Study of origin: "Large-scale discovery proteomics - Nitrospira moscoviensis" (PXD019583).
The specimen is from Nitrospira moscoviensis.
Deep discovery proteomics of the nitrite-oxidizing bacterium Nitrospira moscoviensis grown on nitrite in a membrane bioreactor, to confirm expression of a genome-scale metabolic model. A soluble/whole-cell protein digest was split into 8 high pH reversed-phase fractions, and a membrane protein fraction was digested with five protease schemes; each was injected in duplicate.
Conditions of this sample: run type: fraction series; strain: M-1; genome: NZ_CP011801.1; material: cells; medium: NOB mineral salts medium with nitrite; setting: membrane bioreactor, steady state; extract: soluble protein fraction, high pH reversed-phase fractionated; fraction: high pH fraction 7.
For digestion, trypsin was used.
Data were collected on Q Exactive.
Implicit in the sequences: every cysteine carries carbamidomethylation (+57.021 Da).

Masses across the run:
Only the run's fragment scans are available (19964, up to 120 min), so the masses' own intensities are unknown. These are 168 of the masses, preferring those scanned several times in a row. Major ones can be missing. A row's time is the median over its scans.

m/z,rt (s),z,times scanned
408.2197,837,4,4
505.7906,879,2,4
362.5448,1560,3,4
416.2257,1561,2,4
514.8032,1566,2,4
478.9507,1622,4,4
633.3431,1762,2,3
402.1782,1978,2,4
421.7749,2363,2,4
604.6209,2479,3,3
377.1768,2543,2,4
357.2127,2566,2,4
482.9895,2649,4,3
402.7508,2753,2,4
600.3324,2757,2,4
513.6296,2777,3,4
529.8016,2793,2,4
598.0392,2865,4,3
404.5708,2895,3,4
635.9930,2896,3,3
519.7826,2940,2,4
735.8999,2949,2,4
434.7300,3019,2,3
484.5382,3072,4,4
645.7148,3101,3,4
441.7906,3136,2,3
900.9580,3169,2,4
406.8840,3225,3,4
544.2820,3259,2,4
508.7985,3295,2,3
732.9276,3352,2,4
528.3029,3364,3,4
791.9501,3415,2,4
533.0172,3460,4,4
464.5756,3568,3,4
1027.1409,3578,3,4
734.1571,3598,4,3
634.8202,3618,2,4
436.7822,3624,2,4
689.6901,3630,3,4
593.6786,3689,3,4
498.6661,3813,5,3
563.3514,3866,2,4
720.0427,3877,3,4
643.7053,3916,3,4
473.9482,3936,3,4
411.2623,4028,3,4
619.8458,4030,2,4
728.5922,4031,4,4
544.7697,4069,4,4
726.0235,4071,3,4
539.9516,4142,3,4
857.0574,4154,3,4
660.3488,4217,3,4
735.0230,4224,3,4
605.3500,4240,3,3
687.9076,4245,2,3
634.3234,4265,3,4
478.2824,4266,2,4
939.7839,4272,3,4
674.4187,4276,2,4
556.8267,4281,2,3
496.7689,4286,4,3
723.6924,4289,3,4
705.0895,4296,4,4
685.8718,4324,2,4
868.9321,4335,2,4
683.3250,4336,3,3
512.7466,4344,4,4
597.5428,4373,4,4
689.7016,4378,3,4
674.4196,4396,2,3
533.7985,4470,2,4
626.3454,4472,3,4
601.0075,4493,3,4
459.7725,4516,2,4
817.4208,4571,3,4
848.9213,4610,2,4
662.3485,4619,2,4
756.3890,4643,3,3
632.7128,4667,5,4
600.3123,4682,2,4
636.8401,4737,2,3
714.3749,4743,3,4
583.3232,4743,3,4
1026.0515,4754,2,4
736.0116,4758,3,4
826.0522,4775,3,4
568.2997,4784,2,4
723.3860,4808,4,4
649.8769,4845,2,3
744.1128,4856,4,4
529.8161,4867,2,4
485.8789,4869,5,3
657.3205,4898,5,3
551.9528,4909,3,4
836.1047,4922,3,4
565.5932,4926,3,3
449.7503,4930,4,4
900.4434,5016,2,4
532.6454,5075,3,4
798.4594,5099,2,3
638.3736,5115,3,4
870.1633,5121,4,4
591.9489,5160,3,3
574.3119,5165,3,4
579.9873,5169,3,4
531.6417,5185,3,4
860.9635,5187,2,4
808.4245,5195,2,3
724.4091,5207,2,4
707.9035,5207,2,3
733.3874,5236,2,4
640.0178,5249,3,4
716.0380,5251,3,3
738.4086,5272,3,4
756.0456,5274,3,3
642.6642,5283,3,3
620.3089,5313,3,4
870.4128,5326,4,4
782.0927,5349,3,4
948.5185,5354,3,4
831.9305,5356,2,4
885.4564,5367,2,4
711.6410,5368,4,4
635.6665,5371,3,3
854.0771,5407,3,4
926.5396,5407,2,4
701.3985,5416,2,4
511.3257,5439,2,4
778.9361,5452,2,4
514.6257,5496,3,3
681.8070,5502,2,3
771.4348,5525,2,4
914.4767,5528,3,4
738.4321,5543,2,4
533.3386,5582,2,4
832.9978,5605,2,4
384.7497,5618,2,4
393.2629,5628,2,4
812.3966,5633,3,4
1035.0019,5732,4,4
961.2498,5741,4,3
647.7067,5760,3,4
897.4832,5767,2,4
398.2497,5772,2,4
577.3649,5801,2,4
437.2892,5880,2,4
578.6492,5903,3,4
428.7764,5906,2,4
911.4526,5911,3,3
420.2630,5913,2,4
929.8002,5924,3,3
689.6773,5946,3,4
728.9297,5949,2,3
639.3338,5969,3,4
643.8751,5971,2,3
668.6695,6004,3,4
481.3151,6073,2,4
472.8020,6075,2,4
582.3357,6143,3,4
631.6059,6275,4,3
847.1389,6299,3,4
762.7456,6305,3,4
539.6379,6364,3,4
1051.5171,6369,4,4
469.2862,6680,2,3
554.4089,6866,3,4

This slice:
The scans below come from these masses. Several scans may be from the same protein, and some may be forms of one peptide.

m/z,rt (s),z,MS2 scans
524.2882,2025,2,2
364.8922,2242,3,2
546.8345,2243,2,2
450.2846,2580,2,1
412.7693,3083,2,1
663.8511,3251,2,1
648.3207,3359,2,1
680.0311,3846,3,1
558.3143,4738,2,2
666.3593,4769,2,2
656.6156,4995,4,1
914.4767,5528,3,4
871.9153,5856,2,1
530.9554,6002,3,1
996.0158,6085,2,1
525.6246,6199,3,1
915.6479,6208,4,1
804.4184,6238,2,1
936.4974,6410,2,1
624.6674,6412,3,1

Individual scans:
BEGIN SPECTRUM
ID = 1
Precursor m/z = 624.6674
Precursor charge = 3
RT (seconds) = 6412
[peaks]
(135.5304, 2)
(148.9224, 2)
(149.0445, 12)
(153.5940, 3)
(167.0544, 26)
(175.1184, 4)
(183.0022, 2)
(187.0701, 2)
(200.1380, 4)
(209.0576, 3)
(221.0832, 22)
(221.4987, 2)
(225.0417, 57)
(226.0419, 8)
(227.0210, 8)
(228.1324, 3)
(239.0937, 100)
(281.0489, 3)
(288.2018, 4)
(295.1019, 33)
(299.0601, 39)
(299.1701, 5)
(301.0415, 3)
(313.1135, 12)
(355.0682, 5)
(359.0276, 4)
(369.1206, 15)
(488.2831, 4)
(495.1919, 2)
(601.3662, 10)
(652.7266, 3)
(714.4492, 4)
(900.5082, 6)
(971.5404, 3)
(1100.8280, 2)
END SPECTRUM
Peak identities: 601.3662 (y5); 900.5082 (y8); 299.1701 (b3); 488.2831 (y4); 288.2018 (y2); 200.1380 (a2); 714.4492 (y6); 175.1184 (y1); 228.1324 (b2); 971.5404 (y9)
Proposed peptides:
  NLAMALASEAGELLAELR	90%

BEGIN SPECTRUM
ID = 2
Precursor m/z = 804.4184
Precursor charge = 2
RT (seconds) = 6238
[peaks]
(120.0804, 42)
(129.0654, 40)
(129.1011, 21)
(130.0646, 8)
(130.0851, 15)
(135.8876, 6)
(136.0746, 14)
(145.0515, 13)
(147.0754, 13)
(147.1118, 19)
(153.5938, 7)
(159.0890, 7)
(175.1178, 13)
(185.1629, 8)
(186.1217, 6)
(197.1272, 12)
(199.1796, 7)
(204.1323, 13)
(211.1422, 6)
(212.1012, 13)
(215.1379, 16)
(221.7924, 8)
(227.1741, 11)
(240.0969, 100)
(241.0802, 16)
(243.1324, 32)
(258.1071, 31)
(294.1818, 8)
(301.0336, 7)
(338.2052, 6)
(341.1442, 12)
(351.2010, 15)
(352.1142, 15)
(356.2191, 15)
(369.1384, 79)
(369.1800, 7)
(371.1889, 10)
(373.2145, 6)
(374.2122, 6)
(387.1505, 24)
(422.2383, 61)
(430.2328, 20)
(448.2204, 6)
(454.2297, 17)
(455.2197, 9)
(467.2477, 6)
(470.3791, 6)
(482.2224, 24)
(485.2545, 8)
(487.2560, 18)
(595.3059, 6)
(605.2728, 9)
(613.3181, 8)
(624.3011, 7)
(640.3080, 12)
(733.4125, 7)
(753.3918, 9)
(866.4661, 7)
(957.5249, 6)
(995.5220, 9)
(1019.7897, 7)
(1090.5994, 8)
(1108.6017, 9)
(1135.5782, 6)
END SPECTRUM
Peak identities: 240.0969 (b2-H2O); 369.1384 (b3-H2O); 422.2383 (y4); 120.0804 (immonium F); 129.0654 (int. AG); 243.1324 (int. EI); 258.1071 (b2); 482.2224 (b4-H2O); 387.1505 (b3); 129.1011 (y1-H2O); 147.1118 (y1); 215.1379 (int. EI-CO); 241.0802 (b2-NH3); 351.2010 (y3); 130.0851 (y1-NH3); 356.2191 (int. EIL); 640.3080 (y5); 227.1741 (int. IL); 371.1889 (int. QEI); 1108.6017 (y9); 995.5220 (y8); 753.3918 (y6); 1090.5994 (y9-H2O); 613.3181 (b5); 294.1818 (y2); 199.1796 (int. IL-CO); 866.4661 (y7); 159.0890 (immonium W); 595.3059 (b5-H2O); 338.2052 (int. EIL-H2O)
Proposed peptides:
  EQEILELIW[+31.9898]AGFK	90%

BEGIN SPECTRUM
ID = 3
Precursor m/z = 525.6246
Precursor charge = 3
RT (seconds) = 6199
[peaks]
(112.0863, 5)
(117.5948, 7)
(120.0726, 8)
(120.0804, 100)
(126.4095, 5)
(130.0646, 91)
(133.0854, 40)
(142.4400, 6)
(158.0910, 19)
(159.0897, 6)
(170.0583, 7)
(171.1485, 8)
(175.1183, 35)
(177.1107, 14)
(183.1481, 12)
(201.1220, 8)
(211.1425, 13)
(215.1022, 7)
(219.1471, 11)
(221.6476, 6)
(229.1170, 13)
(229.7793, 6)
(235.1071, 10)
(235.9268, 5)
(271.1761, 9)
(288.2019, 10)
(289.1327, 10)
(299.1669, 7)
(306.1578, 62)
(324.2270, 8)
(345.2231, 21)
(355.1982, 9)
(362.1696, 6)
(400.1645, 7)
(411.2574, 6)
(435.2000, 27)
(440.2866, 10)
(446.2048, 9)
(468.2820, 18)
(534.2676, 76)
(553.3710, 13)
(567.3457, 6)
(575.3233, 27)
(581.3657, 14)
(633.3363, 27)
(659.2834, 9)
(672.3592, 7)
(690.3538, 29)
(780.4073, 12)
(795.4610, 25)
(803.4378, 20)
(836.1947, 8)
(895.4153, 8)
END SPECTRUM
Peak identities: 120.0804 (immonium F); 534.2676 (y4); 306.1578 (y2); 175.1183 (y1); 633.3363 (y5); 435.2000 (y3); 795.4610 (b8); 158.0910 (y1-NH3); 468.2820 (b5); 581.3657 (b6); 229.1170 (int. VE); 553.3710 (a6); 211.1425 (b2); 780.4073 (y6); 183.1481 (a2); 440.2866 (a5); 289.1327 (y2-NH3); 355.1982 (int. PISG); 201.1220 (int. IS); 324.2270 (b3); 215.1022 (int. VD); 411.2574 (b4); 567.3457 (int. PISGLV); 362.1696 (int. VDF); 112.0863 (immonium R-NH3)
Proposed peptides:
  LPISGLVDFVVEMR	99%

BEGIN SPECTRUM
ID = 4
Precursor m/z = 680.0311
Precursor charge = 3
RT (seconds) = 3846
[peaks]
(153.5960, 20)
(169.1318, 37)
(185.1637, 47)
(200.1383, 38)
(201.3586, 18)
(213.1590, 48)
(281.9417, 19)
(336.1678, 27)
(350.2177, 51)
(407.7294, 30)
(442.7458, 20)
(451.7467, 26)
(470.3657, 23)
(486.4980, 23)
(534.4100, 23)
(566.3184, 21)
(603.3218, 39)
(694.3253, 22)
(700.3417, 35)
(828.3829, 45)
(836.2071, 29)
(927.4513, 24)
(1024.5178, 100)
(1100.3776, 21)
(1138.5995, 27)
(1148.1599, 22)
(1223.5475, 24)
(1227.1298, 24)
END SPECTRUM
Peak identities: 1024.5178 (y9); 350.2177 (b3); 213.1590 (b2); 185.1637 (a2); 700.3417 (y6); 407.7294 (b7^2)
Proposed peptides:
  VLHVLDHSLPVQSGYAFR	90%

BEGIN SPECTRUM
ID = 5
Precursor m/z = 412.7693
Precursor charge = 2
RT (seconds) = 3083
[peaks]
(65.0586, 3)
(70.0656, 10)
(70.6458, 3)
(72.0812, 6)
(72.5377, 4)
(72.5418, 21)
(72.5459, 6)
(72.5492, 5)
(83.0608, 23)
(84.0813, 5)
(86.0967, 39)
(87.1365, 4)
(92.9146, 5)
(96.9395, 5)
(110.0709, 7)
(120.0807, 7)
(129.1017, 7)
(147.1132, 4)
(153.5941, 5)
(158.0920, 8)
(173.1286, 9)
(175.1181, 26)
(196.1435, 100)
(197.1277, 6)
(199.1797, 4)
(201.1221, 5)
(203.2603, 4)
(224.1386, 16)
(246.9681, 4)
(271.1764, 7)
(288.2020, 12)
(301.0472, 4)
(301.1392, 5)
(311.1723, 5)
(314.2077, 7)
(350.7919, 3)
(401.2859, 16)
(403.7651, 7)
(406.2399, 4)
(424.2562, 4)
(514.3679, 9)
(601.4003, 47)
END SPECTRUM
Peak identities: 86.0967 (immonium L/I); 175.1181 (y1); 401.2859 (y3); 288.2020 (y2); 70.0656 (immonium P); 514.3679 (y4); 158.0920 (y1-NH3); 403.7651 (p-H2O^2); 129.1017 (a2); 271.1764 (y2-NH3); 72.0812 (immonium V); 311.1723 (b4); 406.2399 (b5-H2O); 424.2562 (b5)
Proposed peptides:
  GVGPLILR	98%

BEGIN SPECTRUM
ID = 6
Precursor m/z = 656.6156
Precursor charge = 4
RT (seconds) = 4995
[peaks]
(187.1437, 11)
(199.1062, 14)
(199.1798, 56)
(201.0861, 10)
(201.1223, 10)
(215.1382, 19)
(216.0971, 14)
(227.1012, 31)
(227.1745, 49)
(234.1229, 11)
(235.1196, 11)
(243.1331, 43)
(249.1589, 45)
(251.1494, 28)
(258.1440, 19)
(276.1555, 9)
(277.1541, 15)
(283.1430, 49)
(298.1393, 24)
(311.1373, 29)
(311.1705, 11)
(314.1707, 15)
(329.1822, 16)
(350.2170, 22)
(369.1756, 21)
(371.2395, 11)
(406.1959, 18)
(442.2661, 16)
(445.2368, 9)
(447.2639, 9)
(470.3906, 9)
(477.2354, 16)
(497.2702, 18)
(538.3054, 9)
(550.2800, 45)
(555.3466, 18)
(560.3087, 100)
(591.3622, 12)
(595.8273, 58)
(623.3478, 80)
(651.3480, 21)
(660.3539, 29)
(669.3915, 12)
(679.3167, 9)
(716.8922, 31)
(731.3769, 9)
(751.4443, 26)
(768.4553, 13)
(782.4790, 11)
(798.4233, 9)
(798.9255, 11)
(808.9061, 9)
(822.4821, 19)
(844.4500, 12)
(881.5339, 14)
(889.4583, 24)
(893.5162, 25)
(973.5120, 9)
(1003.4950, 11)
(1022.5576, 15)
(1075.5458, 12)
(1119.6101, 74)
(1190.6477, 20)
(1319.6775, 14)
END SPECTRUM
Peak identities: 560.3087 (y10^2); 623.3478 (y5); 1119.6101 (y10); 595.8273 (y11^2); 199.1798 (a2); 283.1430 (int. FY-CO); 227.1745 (b2); 249.1589 (int. YI-CO); 243.1331 (int. IE); 716.8922 (y13^2); 227.1012 (int. PE); 311.1373 (int. FY); 660.3539 (y12^2); 251.1494 (y6^3); 751.4443 (y6); 893.5162 (y8); 298.1393 (int. EAP); 369.1756 (int. APEA); 651.3480 (y12-H2O^2); 1190.6477 (y11); 258.1440 (y2-H2O); 822.4821 (y7); 215.1382 (int. IE-CO); 406.1959 (int. YIE); 555.3466 (b5); 497.2702 (int. PEAAK); 442.2661 (int. LISQ); 477.2354 (int. YIEA); 329.1822 (int. ISQ); 314.1707 (int. IEA); 1022.5576 (y9); 277.1541 (int. YI); 216.0971 (int. SQ); 1319.6775 (y12); 199.1062 (int. PE-CO); 881.5339 (b9); 235.1196 (int. PH); 311.1705 (int. ISQ-H2O); 798.9255 (y14^2 isotope); 782.4790 (b8); 201.1223 (int. IS); 201.0861 (int. EA); 798.4233 (y14^2); 276.1555 (y2); 447.2639 (y8^2)
Proposed peptides:
  ILISQLGGVFYIEAPEAAKPHIEK	99%

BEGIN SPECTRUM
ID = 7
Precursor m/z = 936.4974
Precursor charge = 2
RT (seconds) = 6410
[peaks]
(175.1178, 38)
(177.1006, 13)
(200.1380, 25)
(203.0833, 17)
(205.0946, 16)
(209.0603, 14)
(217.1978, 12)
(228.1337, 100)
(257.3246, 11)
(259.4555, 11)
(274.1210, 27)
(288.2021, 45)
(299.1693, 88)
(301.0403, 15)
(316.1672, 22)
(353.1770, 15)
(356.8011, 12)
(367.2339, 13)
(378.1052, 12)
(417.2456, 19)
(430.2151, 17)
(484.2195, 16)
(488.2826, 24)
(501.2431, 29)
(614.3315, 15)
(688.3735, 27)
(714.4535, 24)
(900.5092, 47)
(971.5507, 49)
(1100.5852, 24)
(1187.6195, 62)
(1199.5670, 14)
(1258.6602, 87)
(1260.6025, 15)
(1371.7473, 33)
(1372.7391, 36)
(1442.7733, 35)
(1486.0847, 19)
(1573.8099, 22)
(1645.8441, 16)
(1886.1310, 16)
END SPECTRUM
Same neutral mass as scan 1, at another charge and at about the same time. The peaks in common include scan 1's b2, b3, y1, y2, y4, y6, y8 and y9.
Peak identities: 228.1337 (b2); 299.1693 (b3); 1258.6602 (y12); 1187.6195 (y11); 971.5507 (y9); 900.5092 (y8); 288.2021 (y2); 175.1178 (y1); 1372.7391 (y13 isotope); 1442.7733 (y14); 1371.7473 (y13); 501.2431 (b5); 274.1210 (int. AMA); 200.1380 (a2); 1100.5852 (y10); 714.4535 (y6); 488.2826 (y4); 1573.8099 (y15); 316.1672 (int. LAM); 417.2456 (y3); 430.2151 (b4); 203.0833 (int. AM); 484.2195 (b5-NH3); 614.3315 (b6)
Proposed peptides:
  NLAMALASEAGELLAELR	99%

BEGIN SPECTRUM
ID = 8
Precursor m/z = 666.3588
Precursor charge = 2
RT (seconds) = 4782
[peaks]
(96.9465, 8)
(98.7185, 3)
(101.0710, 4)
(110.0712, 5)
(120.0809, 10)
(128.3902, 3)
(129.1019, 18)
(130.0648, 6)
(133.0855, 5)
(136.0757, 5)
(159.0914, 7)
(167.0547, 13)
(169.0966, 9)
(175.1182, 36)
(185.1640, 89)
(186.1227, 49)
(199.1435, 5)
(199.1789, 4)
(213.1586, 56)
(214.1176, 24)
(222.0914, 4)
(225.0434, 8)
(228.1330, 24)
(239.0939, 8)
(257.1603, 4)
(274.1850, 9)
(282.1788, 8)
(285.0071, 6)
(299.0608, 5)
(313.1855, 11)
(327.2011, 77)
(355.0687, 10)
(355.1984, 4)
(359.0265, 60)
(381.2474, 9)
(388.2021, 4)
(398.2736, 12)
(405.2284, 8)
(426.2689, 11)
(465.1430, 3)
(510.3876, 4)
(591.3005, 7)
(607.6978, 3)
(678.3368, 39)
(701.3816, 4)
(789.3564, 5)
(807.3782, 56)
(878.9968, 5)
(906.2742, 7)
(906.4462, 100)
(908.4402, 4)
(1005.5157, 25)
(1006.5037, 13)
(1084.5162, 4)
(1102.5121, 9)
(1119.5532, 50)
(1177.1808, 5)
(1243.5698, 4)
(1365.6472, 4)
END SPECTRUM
Peak identities: 906.4462 (y7); 185.1640 (a2); 327.2011 (b3); 807.3782 (y6); 213.1586 (b2); 1119.5532 (y9); 186.1227 (int. NV-CO); 678.3368 (y5); 175.1182 (y1); 1005.5157 (y8); 214.1176 (int. NV); 228.1330 (int. LN); 398.2736 (a4); 313.1855 (int. NVV); 426.2689 (b4); 274.1850 (y2); 405.2284 (y3); 591.3005 (y4); 159.0914 (immonium W); 199.1435 (int. VV); 388.2021 (y3-NH3); 257.1603 (y2-NH3)
Proposed peptides:
  VLNVVESWMVR	99%

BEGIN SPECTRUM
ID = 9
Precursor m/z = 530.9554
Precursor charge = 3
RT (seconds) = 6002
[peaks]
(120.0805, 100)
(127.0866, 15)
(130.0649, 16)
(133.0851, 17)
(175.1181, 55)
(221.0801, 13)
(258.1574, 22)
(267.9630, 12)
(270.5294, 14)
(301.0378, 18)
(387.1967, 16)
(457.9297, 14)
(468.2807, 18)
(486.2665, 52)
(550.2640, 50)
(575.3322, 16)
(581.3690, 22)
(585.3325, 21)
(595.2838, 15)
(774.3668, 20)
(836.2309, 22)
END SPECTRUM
Compared with scan 3, this peptide measures about 15.99 Da heavier. Recurring here: scan 3's b5, b6 and y1. Shifted by that mass: that scan's y4 to 550.2640.
Peak identities: 120.0805 (immonium F); 175.1181 (y1); 486.2665 (y4-CH4SO); 550.2640 (y4); 581.3690 (b6); 258.1574 (y2-CH4SO); 585.3325 (y5-CH4SO); 468.2807 (b5); 387.1967 (y3-CH4SO)
Proposed peptides:
  LPISGLVDFVVEM[+15.9949]R	90%

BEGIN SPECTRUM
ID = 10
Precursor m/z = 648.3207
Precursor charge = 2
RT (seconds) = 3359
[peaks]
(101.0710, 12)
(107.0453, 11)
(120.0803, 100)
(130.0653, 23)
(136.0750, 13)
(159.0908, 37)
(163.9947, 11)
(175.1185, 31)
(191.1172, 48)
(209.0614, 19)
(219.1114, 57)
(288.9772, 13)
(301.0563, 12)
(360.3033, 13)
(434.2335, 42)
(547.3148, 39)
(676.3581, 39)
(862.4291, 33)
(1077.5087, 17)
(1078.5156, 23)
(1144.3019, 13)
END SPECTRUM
Peak identities: 120.0803 (immonium F); 219.1114 (b2); 191.1172 (a2); 434.2335 (y4); 676.3581 (y6); 547.3148 (y5); 159.0908 (immonium W); 862.4291 (y7); 175.1185 (y1)
Proposed peptides:
  FATNWELSTAR	99%

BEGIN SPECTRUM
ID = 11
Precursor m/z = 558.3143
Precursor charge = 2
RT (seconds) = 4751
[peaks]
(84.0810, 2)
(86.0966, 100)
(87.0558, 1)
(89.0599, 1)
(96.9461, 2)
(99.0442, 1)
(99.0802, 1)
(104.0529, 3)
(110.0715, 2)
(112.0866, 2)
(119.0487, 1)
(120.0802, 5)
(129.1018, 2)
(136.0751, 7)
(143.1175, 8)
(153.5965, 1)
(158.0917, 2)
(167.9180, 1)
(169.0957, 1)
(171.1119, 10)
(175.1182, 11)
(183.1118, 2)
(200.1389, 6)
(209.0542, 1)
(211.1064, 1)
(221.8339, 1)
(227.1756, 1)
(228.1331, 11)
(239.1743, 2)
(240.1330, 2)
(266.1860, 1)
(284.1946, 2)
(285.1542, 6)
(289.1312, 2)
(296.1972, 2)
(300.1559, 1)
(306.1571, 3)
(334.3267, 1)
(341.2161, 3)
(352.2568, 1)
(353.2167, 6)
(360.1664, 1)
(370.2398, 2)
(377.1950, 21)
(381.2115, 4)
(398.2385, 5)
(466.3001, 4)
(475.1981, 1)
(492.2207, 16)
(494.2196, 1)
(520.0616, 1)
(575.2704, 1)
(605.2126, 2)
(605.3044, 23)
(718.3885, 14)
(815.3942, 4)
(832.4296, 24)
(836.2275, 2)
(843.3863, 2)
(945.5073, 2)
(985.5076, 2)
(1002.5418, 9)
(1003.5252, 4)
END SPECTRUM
Peak identities: 86.0966 (immonium L/I); 832.4296 (y7); 605.3044 (y5); 377.1950 (y3); 492.2207 (y4); 718.3885 (y6); 228.1331 (int. IN); 175.1182 (y1); 171.1119 (b2); 1002.5418 (y9); 143.1175 (a2); 200.1389 (int. IN-CO); 285.1542 (int. GIN); 398.2385 (b4); 381.2115 (b4-NH3); 341.2161 (int. INL); 306.1571 (y2); 104.0529 (immonium M); 985.5076 (y9-NH3); 158.0917 (y1-NH3); 945.5073 (y8); 284.1946 (b3); 289.1312 (y2-NH3); 370.2398 (a4); 112.0866 (immonium R-NH3); 300.1559 (int. LDA); 475.1981 (y4-NH3); 227.1756 (int. LL); 266.1860 (b3-H2O); 87.0558 (immonium N); 360.1664 (y3-NH3)
Proposed peptides:
  LGINLLDAMR	99%

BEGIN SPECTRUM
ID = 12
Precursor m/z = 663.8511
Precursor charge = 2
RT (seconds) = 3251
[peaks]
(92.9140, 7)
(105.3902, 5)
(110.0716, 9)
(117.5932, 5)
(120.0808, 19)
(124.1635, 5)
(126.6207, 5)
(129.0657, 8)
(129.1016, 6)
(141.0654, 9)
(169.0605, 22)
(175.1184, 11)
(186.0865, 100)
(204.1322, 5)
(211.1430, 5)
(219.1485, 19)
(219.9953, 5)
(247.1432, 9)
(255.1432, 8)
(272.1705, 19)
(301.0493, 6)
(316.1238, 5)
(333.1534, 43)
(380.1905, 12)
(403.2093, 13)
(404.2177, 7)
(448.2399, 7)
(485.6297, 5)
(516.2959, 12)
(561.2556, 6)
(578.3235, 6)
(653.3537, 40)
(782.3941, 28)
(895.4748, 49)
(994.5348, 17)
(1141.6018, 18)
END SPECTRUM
Peak identities: 186.0865 (b2); 895.4748 (y7); 333.1534 (b3); 653.3537 (y5); 782.3941 (y6); 169.0605 (b2-NH3); 272.1705 (y2); 219.1485 (int. FV-CO); 120.0808 (immonium F); 1141.6018 (y9); 994.5348 (y8); 403.2093 (y3); 516.2959 (y4); 380.1905 (int. IEH); 175.1184 (y1); 247.1432 (int. FV); 110.0716 (immonium H); 255.1432 (y2-NH3); 448.2399 (y7^2); 316.1238 (b3-NH3)
Proposed peptides:
  GQFVIEHIMPR	99%

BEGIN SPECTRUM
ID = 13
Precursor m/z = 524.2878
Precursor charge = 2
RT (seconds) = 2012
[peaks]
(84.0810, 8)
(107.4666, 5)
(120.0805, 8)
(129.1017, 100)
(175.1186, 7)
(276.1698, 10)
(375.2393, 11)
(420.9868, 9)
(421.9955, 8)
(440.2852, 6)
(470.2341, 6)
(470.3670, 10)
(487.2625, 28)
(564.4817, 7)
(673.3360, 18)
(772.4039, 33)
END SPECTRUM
Peak identities: 772.4039 (y6); 487.2625 (y4); 673.3360 (y5); 375.2393 (b3); 276.1698 (b2); 120.0805 (immonium F); 84.0810 (immonium K-NH3); 175.1186 (y1); 470.2341 (y4-NH3)
Proposed peptides:
  FKVWPTNR	99%

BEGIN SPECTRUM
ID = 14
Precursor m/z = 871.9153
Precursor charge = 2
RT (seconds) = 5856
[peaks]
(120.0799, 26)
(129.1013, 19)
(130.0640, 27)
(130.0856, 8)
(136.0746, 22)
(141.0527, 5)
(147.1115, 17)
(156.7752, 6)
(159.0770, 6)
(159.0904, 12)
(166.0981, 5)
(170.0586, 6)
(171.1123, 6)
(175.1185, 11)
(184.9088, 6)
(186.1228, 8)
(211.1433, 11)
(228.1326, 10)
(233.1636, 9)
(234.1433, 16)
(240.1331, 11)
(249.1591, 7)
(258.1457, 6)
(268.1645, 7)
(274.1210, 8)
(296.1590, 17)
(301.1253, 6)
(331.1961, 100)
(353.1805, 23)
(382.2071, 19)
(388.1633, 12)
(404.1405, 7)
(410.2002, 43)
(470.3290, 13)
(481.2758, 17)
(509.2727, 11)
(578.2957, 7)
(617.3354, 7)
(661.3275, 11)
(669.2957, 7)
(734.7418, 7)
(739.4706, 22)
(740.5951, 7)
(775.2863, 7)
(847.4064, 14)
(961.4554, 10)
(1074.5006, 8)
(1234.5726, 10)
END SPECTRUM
Peak identities: 331.1961 (y3); 410.2002 (b5); 353.1805 (b4); 382.2071 (a5); 129.1013 (y1-H2O); 481.2758 (a6); 147.1115 (y1); 296.1590 (b3); 234.1433 (y2); 847.4064 (y7); 388.1633 (int. CLN); 159.0904 (immonium W); 661.3275 (y6); 211.1433 (int. IP); 509.2727 (b6); 228.1326 (int. LN); 961.4554 (y8); 1234.5726 (y10); 130.0856 (y1-NH3); 274.1210 (int. CL); 669.2957 (b7); 268.1645 (a3); 301.1253 (int. NW); 171.1123 (int. LG)
Proposed peptides:
  [-17.0265]-QALGGVCLNWGCIPSK	99%

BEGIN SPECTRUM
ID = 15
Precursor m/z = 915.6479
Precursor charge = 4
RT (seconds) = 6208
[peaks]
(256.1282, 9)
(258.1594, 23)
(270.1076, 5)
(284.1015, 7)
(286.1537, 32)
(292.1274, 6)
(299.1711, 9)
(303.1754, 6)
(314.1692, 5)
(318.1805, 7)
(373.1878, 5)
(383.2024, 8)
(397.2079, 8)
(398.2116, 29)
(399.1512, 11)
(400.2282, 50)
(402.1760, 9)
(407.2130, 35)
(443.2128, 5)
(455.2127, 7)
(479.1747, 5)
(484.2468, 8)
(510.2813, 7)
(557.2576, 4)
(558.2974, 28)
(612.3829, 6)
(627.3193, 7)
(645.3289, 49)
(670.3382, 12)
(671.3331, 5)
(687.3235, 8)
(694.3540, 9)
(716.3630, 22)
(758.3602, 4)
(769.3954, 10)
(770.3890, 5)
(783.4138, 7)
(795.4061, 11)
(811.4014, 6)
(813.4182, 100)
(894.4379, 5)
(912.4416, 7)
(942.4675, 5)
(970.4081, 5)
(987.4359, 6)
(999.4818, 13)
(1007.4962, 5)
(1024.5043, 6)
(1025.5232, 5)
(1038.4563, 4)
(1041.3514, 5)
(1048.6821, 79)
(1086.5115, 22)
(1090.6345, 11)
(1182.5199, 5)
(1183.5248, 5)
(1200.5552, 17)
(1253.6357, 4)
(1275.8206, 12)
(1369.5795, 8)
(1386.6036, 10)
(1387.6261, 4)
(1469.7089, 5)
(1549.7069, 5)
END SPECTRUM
Peak identities: -
Proposed peptides: no reliable match
Several fragments fit a peptide of similar m/z: AIEELGGIPLILPLVAGR (2+, m/z 916.05): 303.1754 (y3); 314.1692 (b3); 443.2128 (b4); 612.3829 (y6); 670.3382 (b7); 1048.6821 (y10); 1275.8206 (y13)

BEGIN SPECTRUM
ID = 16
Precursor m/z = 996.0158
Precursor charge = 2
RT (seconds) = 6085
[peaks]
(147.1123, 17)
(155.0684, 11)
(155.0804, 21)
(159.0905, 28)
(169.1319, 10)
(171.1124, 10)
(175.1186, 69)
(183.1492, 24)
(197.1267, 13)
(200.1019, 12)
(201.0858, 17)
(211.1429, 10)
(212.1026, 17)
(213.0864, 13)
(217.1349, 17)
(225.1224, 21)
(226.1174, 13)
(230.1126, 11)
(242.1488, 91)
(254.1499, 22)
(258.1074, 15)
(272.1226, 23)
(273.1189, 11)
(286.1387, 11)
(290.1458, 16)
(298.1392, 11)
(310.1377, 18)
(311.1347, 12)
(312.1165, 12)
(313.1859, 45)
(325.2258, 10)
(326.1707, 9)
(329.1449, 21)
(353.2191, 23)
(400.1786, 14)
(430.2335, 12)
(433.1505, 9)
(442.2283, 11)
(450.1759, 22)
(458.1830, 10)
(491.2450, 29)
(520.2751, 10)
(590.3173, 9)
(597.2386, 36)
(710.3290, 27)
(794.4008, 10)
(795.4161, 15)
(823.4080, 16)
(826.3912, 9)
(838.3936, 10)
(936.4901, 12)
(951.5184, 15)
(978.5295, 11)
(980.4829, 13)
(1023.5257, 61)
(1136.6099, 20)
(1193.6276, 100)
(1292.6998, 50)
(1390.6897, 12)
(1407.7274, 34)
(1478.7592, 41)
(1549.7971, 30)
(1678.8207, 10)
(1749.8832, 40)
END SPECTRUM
Peak identities: 1193.6276 (y10); 242.1488 (b2); 175.1186 (y1); 1023.5257 (y8); 1292.6998 (y11); 313.1859 (b3); 1478.7592 (y13); 1749.8832 (y16); 597.2386 (y4); 1407.7274 (y12); 1549.7971 (y14); 710.3290 (y5); 272.1226 (int. AEA); 450.1759 (y3); 225.1224 (b2-NH3); 329.1449 (int. QAE); 1136.6099 (y9); 201.0858 (int. AE); 823.4080 (y6); 290.1458 (y2); 258.1074 (int. AAD); 400.1786 (int. QAEA); 200.1019 (int. QA); 311.1347 (int. QAE-H2O); 936.4901 (y7); 1390.6897 (y12-NH3); 442.2283 (b4); 273.1189 (y2-NH3); 286.1387 (int. ADV); 171.1124 (int. GI); 1678.8207 (y15); 838.3936 (b9-NH3); 433.1505 (y3-NH3)
Proposed peptides:
  IQAEAADVGISLLLFCDR	99%

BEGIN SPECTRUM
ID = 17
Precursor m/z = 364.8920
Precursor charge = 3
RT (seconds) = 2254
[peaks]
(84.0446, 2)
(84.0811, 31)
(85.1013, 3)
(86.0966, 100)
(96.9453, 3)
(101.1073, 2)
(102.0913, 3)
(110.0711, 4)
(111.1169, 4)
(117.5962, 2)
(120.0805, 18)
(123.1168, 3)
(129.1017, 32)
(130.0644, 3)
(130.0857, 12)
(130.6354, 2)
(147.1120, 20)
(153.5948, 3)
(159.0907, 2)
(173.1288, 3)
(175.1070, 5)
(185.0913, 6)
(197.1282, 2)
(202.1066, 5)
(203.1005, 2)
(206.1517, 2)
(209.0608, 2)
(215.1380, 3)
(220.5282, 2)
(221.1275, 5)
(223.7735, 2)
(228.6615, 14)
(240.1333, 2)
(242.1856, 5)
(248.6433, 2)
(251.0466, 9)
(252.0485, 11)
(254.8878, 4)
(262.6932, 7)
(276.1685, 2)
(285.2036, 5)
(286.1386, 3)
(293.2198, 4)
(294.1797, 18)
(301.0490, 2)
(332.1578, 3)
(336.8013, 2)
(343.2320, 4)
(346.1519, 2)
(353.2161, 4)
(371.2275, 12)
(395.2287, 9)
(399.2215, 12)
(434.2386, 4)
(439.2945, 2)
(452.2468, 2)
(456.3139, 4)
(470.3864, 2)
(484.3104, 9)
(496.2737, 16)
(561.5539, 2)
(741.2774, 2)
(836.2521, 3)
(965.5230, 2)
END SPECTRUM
Peak identities: 86.0966 (immonium L/I); 129.1017 (y1-H2O); 84.0811 (immonium K-NH3); 147.1120 (y1); 294.1797 (y2); 120.0805 (immonium F); 496.2737 (y4); 130.0857 (y1-NH3); 371.2275 (b3); 395.2287 (y3); 484.3104 (b4); 185.0913 (int. TT-H2O); 242.1856 (b2); 175.1070 (int. TT-CO); 343.2320 (a3); 456.3139 (a4); 353.2161 (b3-H2O); 215.1380 (int. IT); 276.1685 (y2-H2O); 101.1073 (immonium K); 197.1282 (int. IT-H2O); 84.0446 (immonium E-H2O); 203.1005 (int. TT); 248.6433 (y4^2)
Proposed peptides:
  LKEIITTFK	99%

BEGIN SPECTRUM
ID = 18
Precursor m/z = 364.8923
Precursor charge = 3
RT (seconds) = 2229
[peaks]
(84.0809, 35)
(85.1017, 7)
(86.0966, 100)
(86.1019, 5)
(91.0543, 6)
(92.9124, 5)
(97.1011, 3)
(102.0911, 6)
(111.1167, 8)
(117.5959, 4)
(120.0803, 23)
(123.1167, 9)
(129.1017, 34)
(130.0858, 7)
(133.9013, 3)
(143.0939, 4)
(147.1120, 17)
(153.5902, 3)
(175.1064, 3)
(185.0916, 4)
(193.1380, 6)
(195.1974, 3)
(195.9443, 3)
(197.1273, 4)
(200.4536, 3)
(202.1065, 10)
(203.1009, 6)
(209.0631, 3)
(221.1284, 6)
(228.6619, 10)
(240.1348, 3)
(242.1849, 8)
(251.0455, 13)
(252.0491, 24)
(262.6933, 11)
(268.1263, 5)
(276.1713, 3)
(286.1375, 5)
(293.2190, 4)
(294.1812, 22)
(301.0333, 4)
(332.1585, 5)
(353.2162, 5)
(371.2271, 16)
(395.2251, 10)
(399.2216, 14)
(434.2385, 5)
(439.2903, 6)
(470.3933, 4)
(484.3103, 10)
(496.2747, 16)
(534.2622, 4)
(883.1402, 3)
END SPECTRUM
The same precursor as scan 17 and at about the same time. Shared peaks include that scan's b2, b3, b4, y1, y2, y3 and y4.
Peak identities: 86.0966 (immonium L/I); 84.0809 (immonium K-NH3); 129.1017 (y1-H2O); 120.0803 (immonium F); 294.1812 (y2); 147.1120 (y1); 496.2747 (y4); 371.2271 (b3); 395.2251 (y3); 484.3103 (b4); 242.1849 (b2); 130.0858 (y1-NH3); 203.1009 (int. TT); 353.2162 (b3-H2O); 185.0916 (int. TT-H2O); 175.1064 (int. TT-CO); 276.1713 (y2-H2O)
Proposed peptides:
  LKEIITTFK	99%

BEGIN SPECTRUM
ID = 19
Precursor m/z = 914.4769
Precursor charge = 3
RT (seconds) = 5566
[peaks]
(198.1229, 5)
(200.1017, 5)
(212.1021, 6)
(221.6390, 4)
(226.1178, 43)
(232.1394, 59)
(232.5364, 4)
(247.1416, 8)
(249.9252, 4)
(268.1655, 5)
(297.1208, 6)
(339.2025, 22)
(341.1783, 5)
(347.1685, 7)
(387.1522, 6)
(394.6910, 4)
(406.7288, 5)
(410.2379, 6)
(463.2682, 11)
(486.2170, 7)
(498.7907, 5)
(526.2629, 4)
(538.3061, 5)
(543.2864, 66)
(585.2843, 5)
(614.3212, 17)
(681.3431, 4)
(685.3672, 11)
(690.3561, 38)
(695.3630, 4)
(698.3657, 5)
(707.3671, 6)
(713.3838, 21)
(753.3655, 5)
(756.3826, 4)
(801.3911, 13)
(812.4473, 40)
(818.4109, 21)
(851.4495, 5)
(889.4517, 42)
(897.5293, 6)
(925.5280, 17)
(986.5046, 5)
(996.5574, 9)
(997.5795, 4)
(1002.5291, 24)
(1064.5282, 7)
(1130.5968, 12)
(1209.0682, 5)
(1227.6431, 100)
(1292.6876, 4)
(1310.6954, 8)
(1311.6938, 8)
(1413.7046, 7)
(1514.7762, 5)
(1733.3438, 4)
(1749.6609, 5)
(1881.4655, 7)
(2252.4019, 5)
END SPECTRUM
Peak identities: 1227.6431 (y11); 543.2864 (b5); 232.1394 (y2); 226.1178 (int. PQ); 889.4517 (y8); 812.4473 (b8); 690.3561 (y6); 1002.5291 (y9); 339.2025 (b3-H2O); 713.3838 (b7); 818.4109 (y7); 925.5280 (b9); 614.3212 (b6); 801.3911 (y7-NH3); 1130.5968 (y10); 463.2682 (b9^2); 685.3672 (int. PQLAQF); 996.5574 (b10); 1311.6938 (b14-NH3); 1310.6954 (b14-H2O); 1413.7046 (y12); 347.1685 (y3); 410.2379 (b4-H2O); 707.3671 (y12^2); 387.1522 (int. EADA); 498.7907 (b10^2); 1514.7762 (b15); 200.1017 (int. AQ); 406.7288 (b8^2); 698.3657 (y12-H2O^2); 198.1229 (int. PQ-CO); 526.2629 (y5-NH3); 695.3630 (b7-H2O)
Proposed peptides:
  KVEADAVVIATGSSWPQLAQFPVDGR	99%

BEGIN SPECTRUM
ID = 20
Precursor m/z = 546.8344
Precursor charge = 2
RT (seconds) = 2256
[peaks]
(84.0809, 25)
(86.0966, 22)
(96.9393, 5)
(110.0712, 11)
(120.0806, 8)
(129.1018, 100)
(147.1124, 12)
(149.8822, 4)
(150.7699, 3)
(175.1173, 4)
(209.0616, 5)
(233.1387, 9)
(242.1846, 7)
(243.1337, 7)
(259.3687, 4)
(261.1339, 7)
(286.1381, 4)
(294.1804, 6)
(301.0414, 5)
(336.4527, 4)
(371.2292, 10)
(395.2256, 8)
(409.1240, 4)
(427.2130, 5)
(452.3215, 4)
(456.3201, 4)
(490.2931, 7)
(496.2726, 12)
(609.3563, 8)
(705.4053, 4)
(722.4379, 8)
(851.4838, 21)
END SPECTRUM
The same neutral mass as scan 17, at another charge and at about the same time. Shared peaks include scan 17's b2, b3, y1, y2, y3 and y4.
Peak identities: 129.1018 (y1-H2O); 84.0809 (immonium K-NH3); 86.0966 (immonium L/I); 851.4838 (y7); 147.1124 (y1); 496.2726 (y4); 371.2292 (b3); 609.3563 (y5); 395.2256 (y3); 722.4379 (y6); 120.0806 (immonium F); 490.2931 (y8^2); 242.1846 (b2); 294.1804 (y2); 705.4053 (y6-NH3)
Proposed peptides:
  LKEIITTFK	99%

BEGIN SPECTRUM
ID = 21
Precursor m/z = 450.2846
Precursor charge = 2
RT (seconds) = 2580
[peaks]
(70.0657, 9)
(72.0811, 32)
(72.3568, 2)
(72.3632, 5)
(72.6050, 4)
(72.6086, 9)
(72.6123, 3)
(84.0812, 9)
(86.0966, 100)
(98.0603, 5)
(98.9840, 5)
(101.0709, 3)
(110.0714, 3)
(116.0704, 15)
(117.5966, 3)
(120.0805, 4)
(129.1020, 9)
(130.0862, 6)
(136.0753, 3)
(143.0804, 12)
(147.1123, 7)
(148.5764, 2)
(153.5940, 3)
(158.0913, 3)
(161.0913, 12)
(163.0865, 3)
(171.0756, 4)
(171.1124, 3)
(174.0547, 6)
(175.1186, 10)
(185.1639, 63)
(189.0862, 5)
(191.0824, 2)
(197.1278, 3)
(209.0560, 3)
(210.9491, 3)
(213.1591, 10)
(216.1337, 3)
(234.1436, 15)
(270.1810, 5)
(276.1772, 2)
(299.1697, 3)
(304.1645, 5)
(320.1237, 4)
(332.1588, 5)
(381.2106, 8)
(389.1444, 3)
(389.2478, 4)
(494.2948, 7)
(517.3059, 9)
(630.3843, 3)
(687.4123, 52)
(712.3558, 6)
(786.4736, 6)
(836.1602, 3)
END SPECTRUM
Peak identities: 86.0966 (immonium L/I); 185.1639 (a2); 687.4123 (y6); 72.0811 (immonium V); 213.1591 (b2); 175.1186 (y1); 517.3059 (y4); 494.2948 (b5-NH3); 786.4736 (y7); 270.1810 (b3); 389.2478 (y3); 630.3843 (y5); 299.1697 (int. GLQ); 158.0913 (y1-NH3); 101.0709 (immonium Q); 171.1124 (int. GL)
Proposed peptides:
  LVGLQTLR	99%

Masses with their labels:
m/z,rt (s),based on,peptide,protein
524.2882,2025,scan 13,FKVWPTNR,DUF262 domain-containing protein (A0A0K2GFJ8)
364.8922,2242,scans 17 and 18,LKEIITTFK,atpA
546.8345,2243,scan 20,LKEIITTFK,atpA
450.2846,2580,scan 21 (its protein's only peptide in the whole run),LVGLQTLR,RDD domain-containing protein (A0A0K2G9M6) (rests on one peptide)
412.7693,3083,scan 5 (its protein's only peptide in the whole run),GVGPLILR,Uncharacterized protein (A0A0K2GI63) (rests on one peptide)
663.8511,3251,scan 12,GQFVIEHIMPR,DUF262 domain-containing protein (A0A0K2GFJ8)
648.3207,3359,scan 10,FATNWELSTAR,OmpA-like domain-containing protein (A0A0K2GD97)
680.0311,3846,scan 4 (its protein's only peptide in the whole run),VLHVLDHSLPVQSGYAFR,"Glycosyl transferase, group 1 (A0A0K2GFP0) (rests on one peptide)"
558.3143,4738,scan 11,LGINLLDAMR,MazG nucleotide pyrophosphohydrolase (A0A0K2GFK4)
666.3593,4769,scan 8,VLNVVESWMVR,DUF262 domain-containing protein (A0A0K2GFJ8)
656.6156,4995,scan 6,ILISQLGGVFYIEAPEAAKPHIEK,Uncharacterized protein (A0A0K2GD74)
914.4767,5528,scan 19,KVEADAVVIATGSSWPQLAQFPVDGR,lpd
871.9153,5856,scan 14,[-17.0265]-QALGGVCLNWGCIPSK,lpd
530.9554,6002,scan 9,LPISGLVDFVVEM[+15.9949]R,Uncharacterized protein (A0A0K2GD74)
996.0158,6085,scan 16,IQAEAADVGISLLLFCDR,MazG nucleotide pyrophosphohydrolase (A0A0K2GFK4)
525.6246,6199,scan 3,LPISGLVDFVVEMR,Uncharacterized protein (A0A0K2GD74)
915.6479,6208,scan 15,unlabelled,-
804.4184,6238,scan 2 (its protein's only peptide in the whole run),EQEILELIW[+31.9898]AGFK,"Transcriptional regulator, LuxR family (A0A0K2GIR6) (rests on one peptide)"
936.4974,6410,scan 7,NLAMALASEAGELLAELR,MazG nucleotide pyrophosphohydrolase (A0A0K2GFK4)
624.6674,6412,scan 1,NLAMALASEAGELLAELR,MazG nucleotide pyrophosphohydrolase (A0A0K2GFK4)

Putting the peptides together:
- Scans 1, 7, 11 and 16: 3 peptides of MazG nucleotide pyrophosphohydrolase (NITMOv2_3338, A0A0K2GFK4). These scans cover residues 28-45 and 65-92 of its 115 residues.
- Scans 3, 6 and 9: 2 peptides of Uncharacterized protein (NITMOv2_2404, A0A0K2GD74). These scans cover residues 43-80 of its 109 residues.
- Scans 8, 12 and 13: 3 peptides of DUF262 domain-containing protein (NITMOv2_3340, A0A0K2GFJ8). These scans cover residues 133-140, 389-399 and 500-510 of its 731 residues.
- Scans 14 and 19: 2 peptides of Dihydrolipoyl dehydrogenase (lpd, A0A0K2GBB3). These scans cover residues 36-51 and 134-159 of its 477 residues.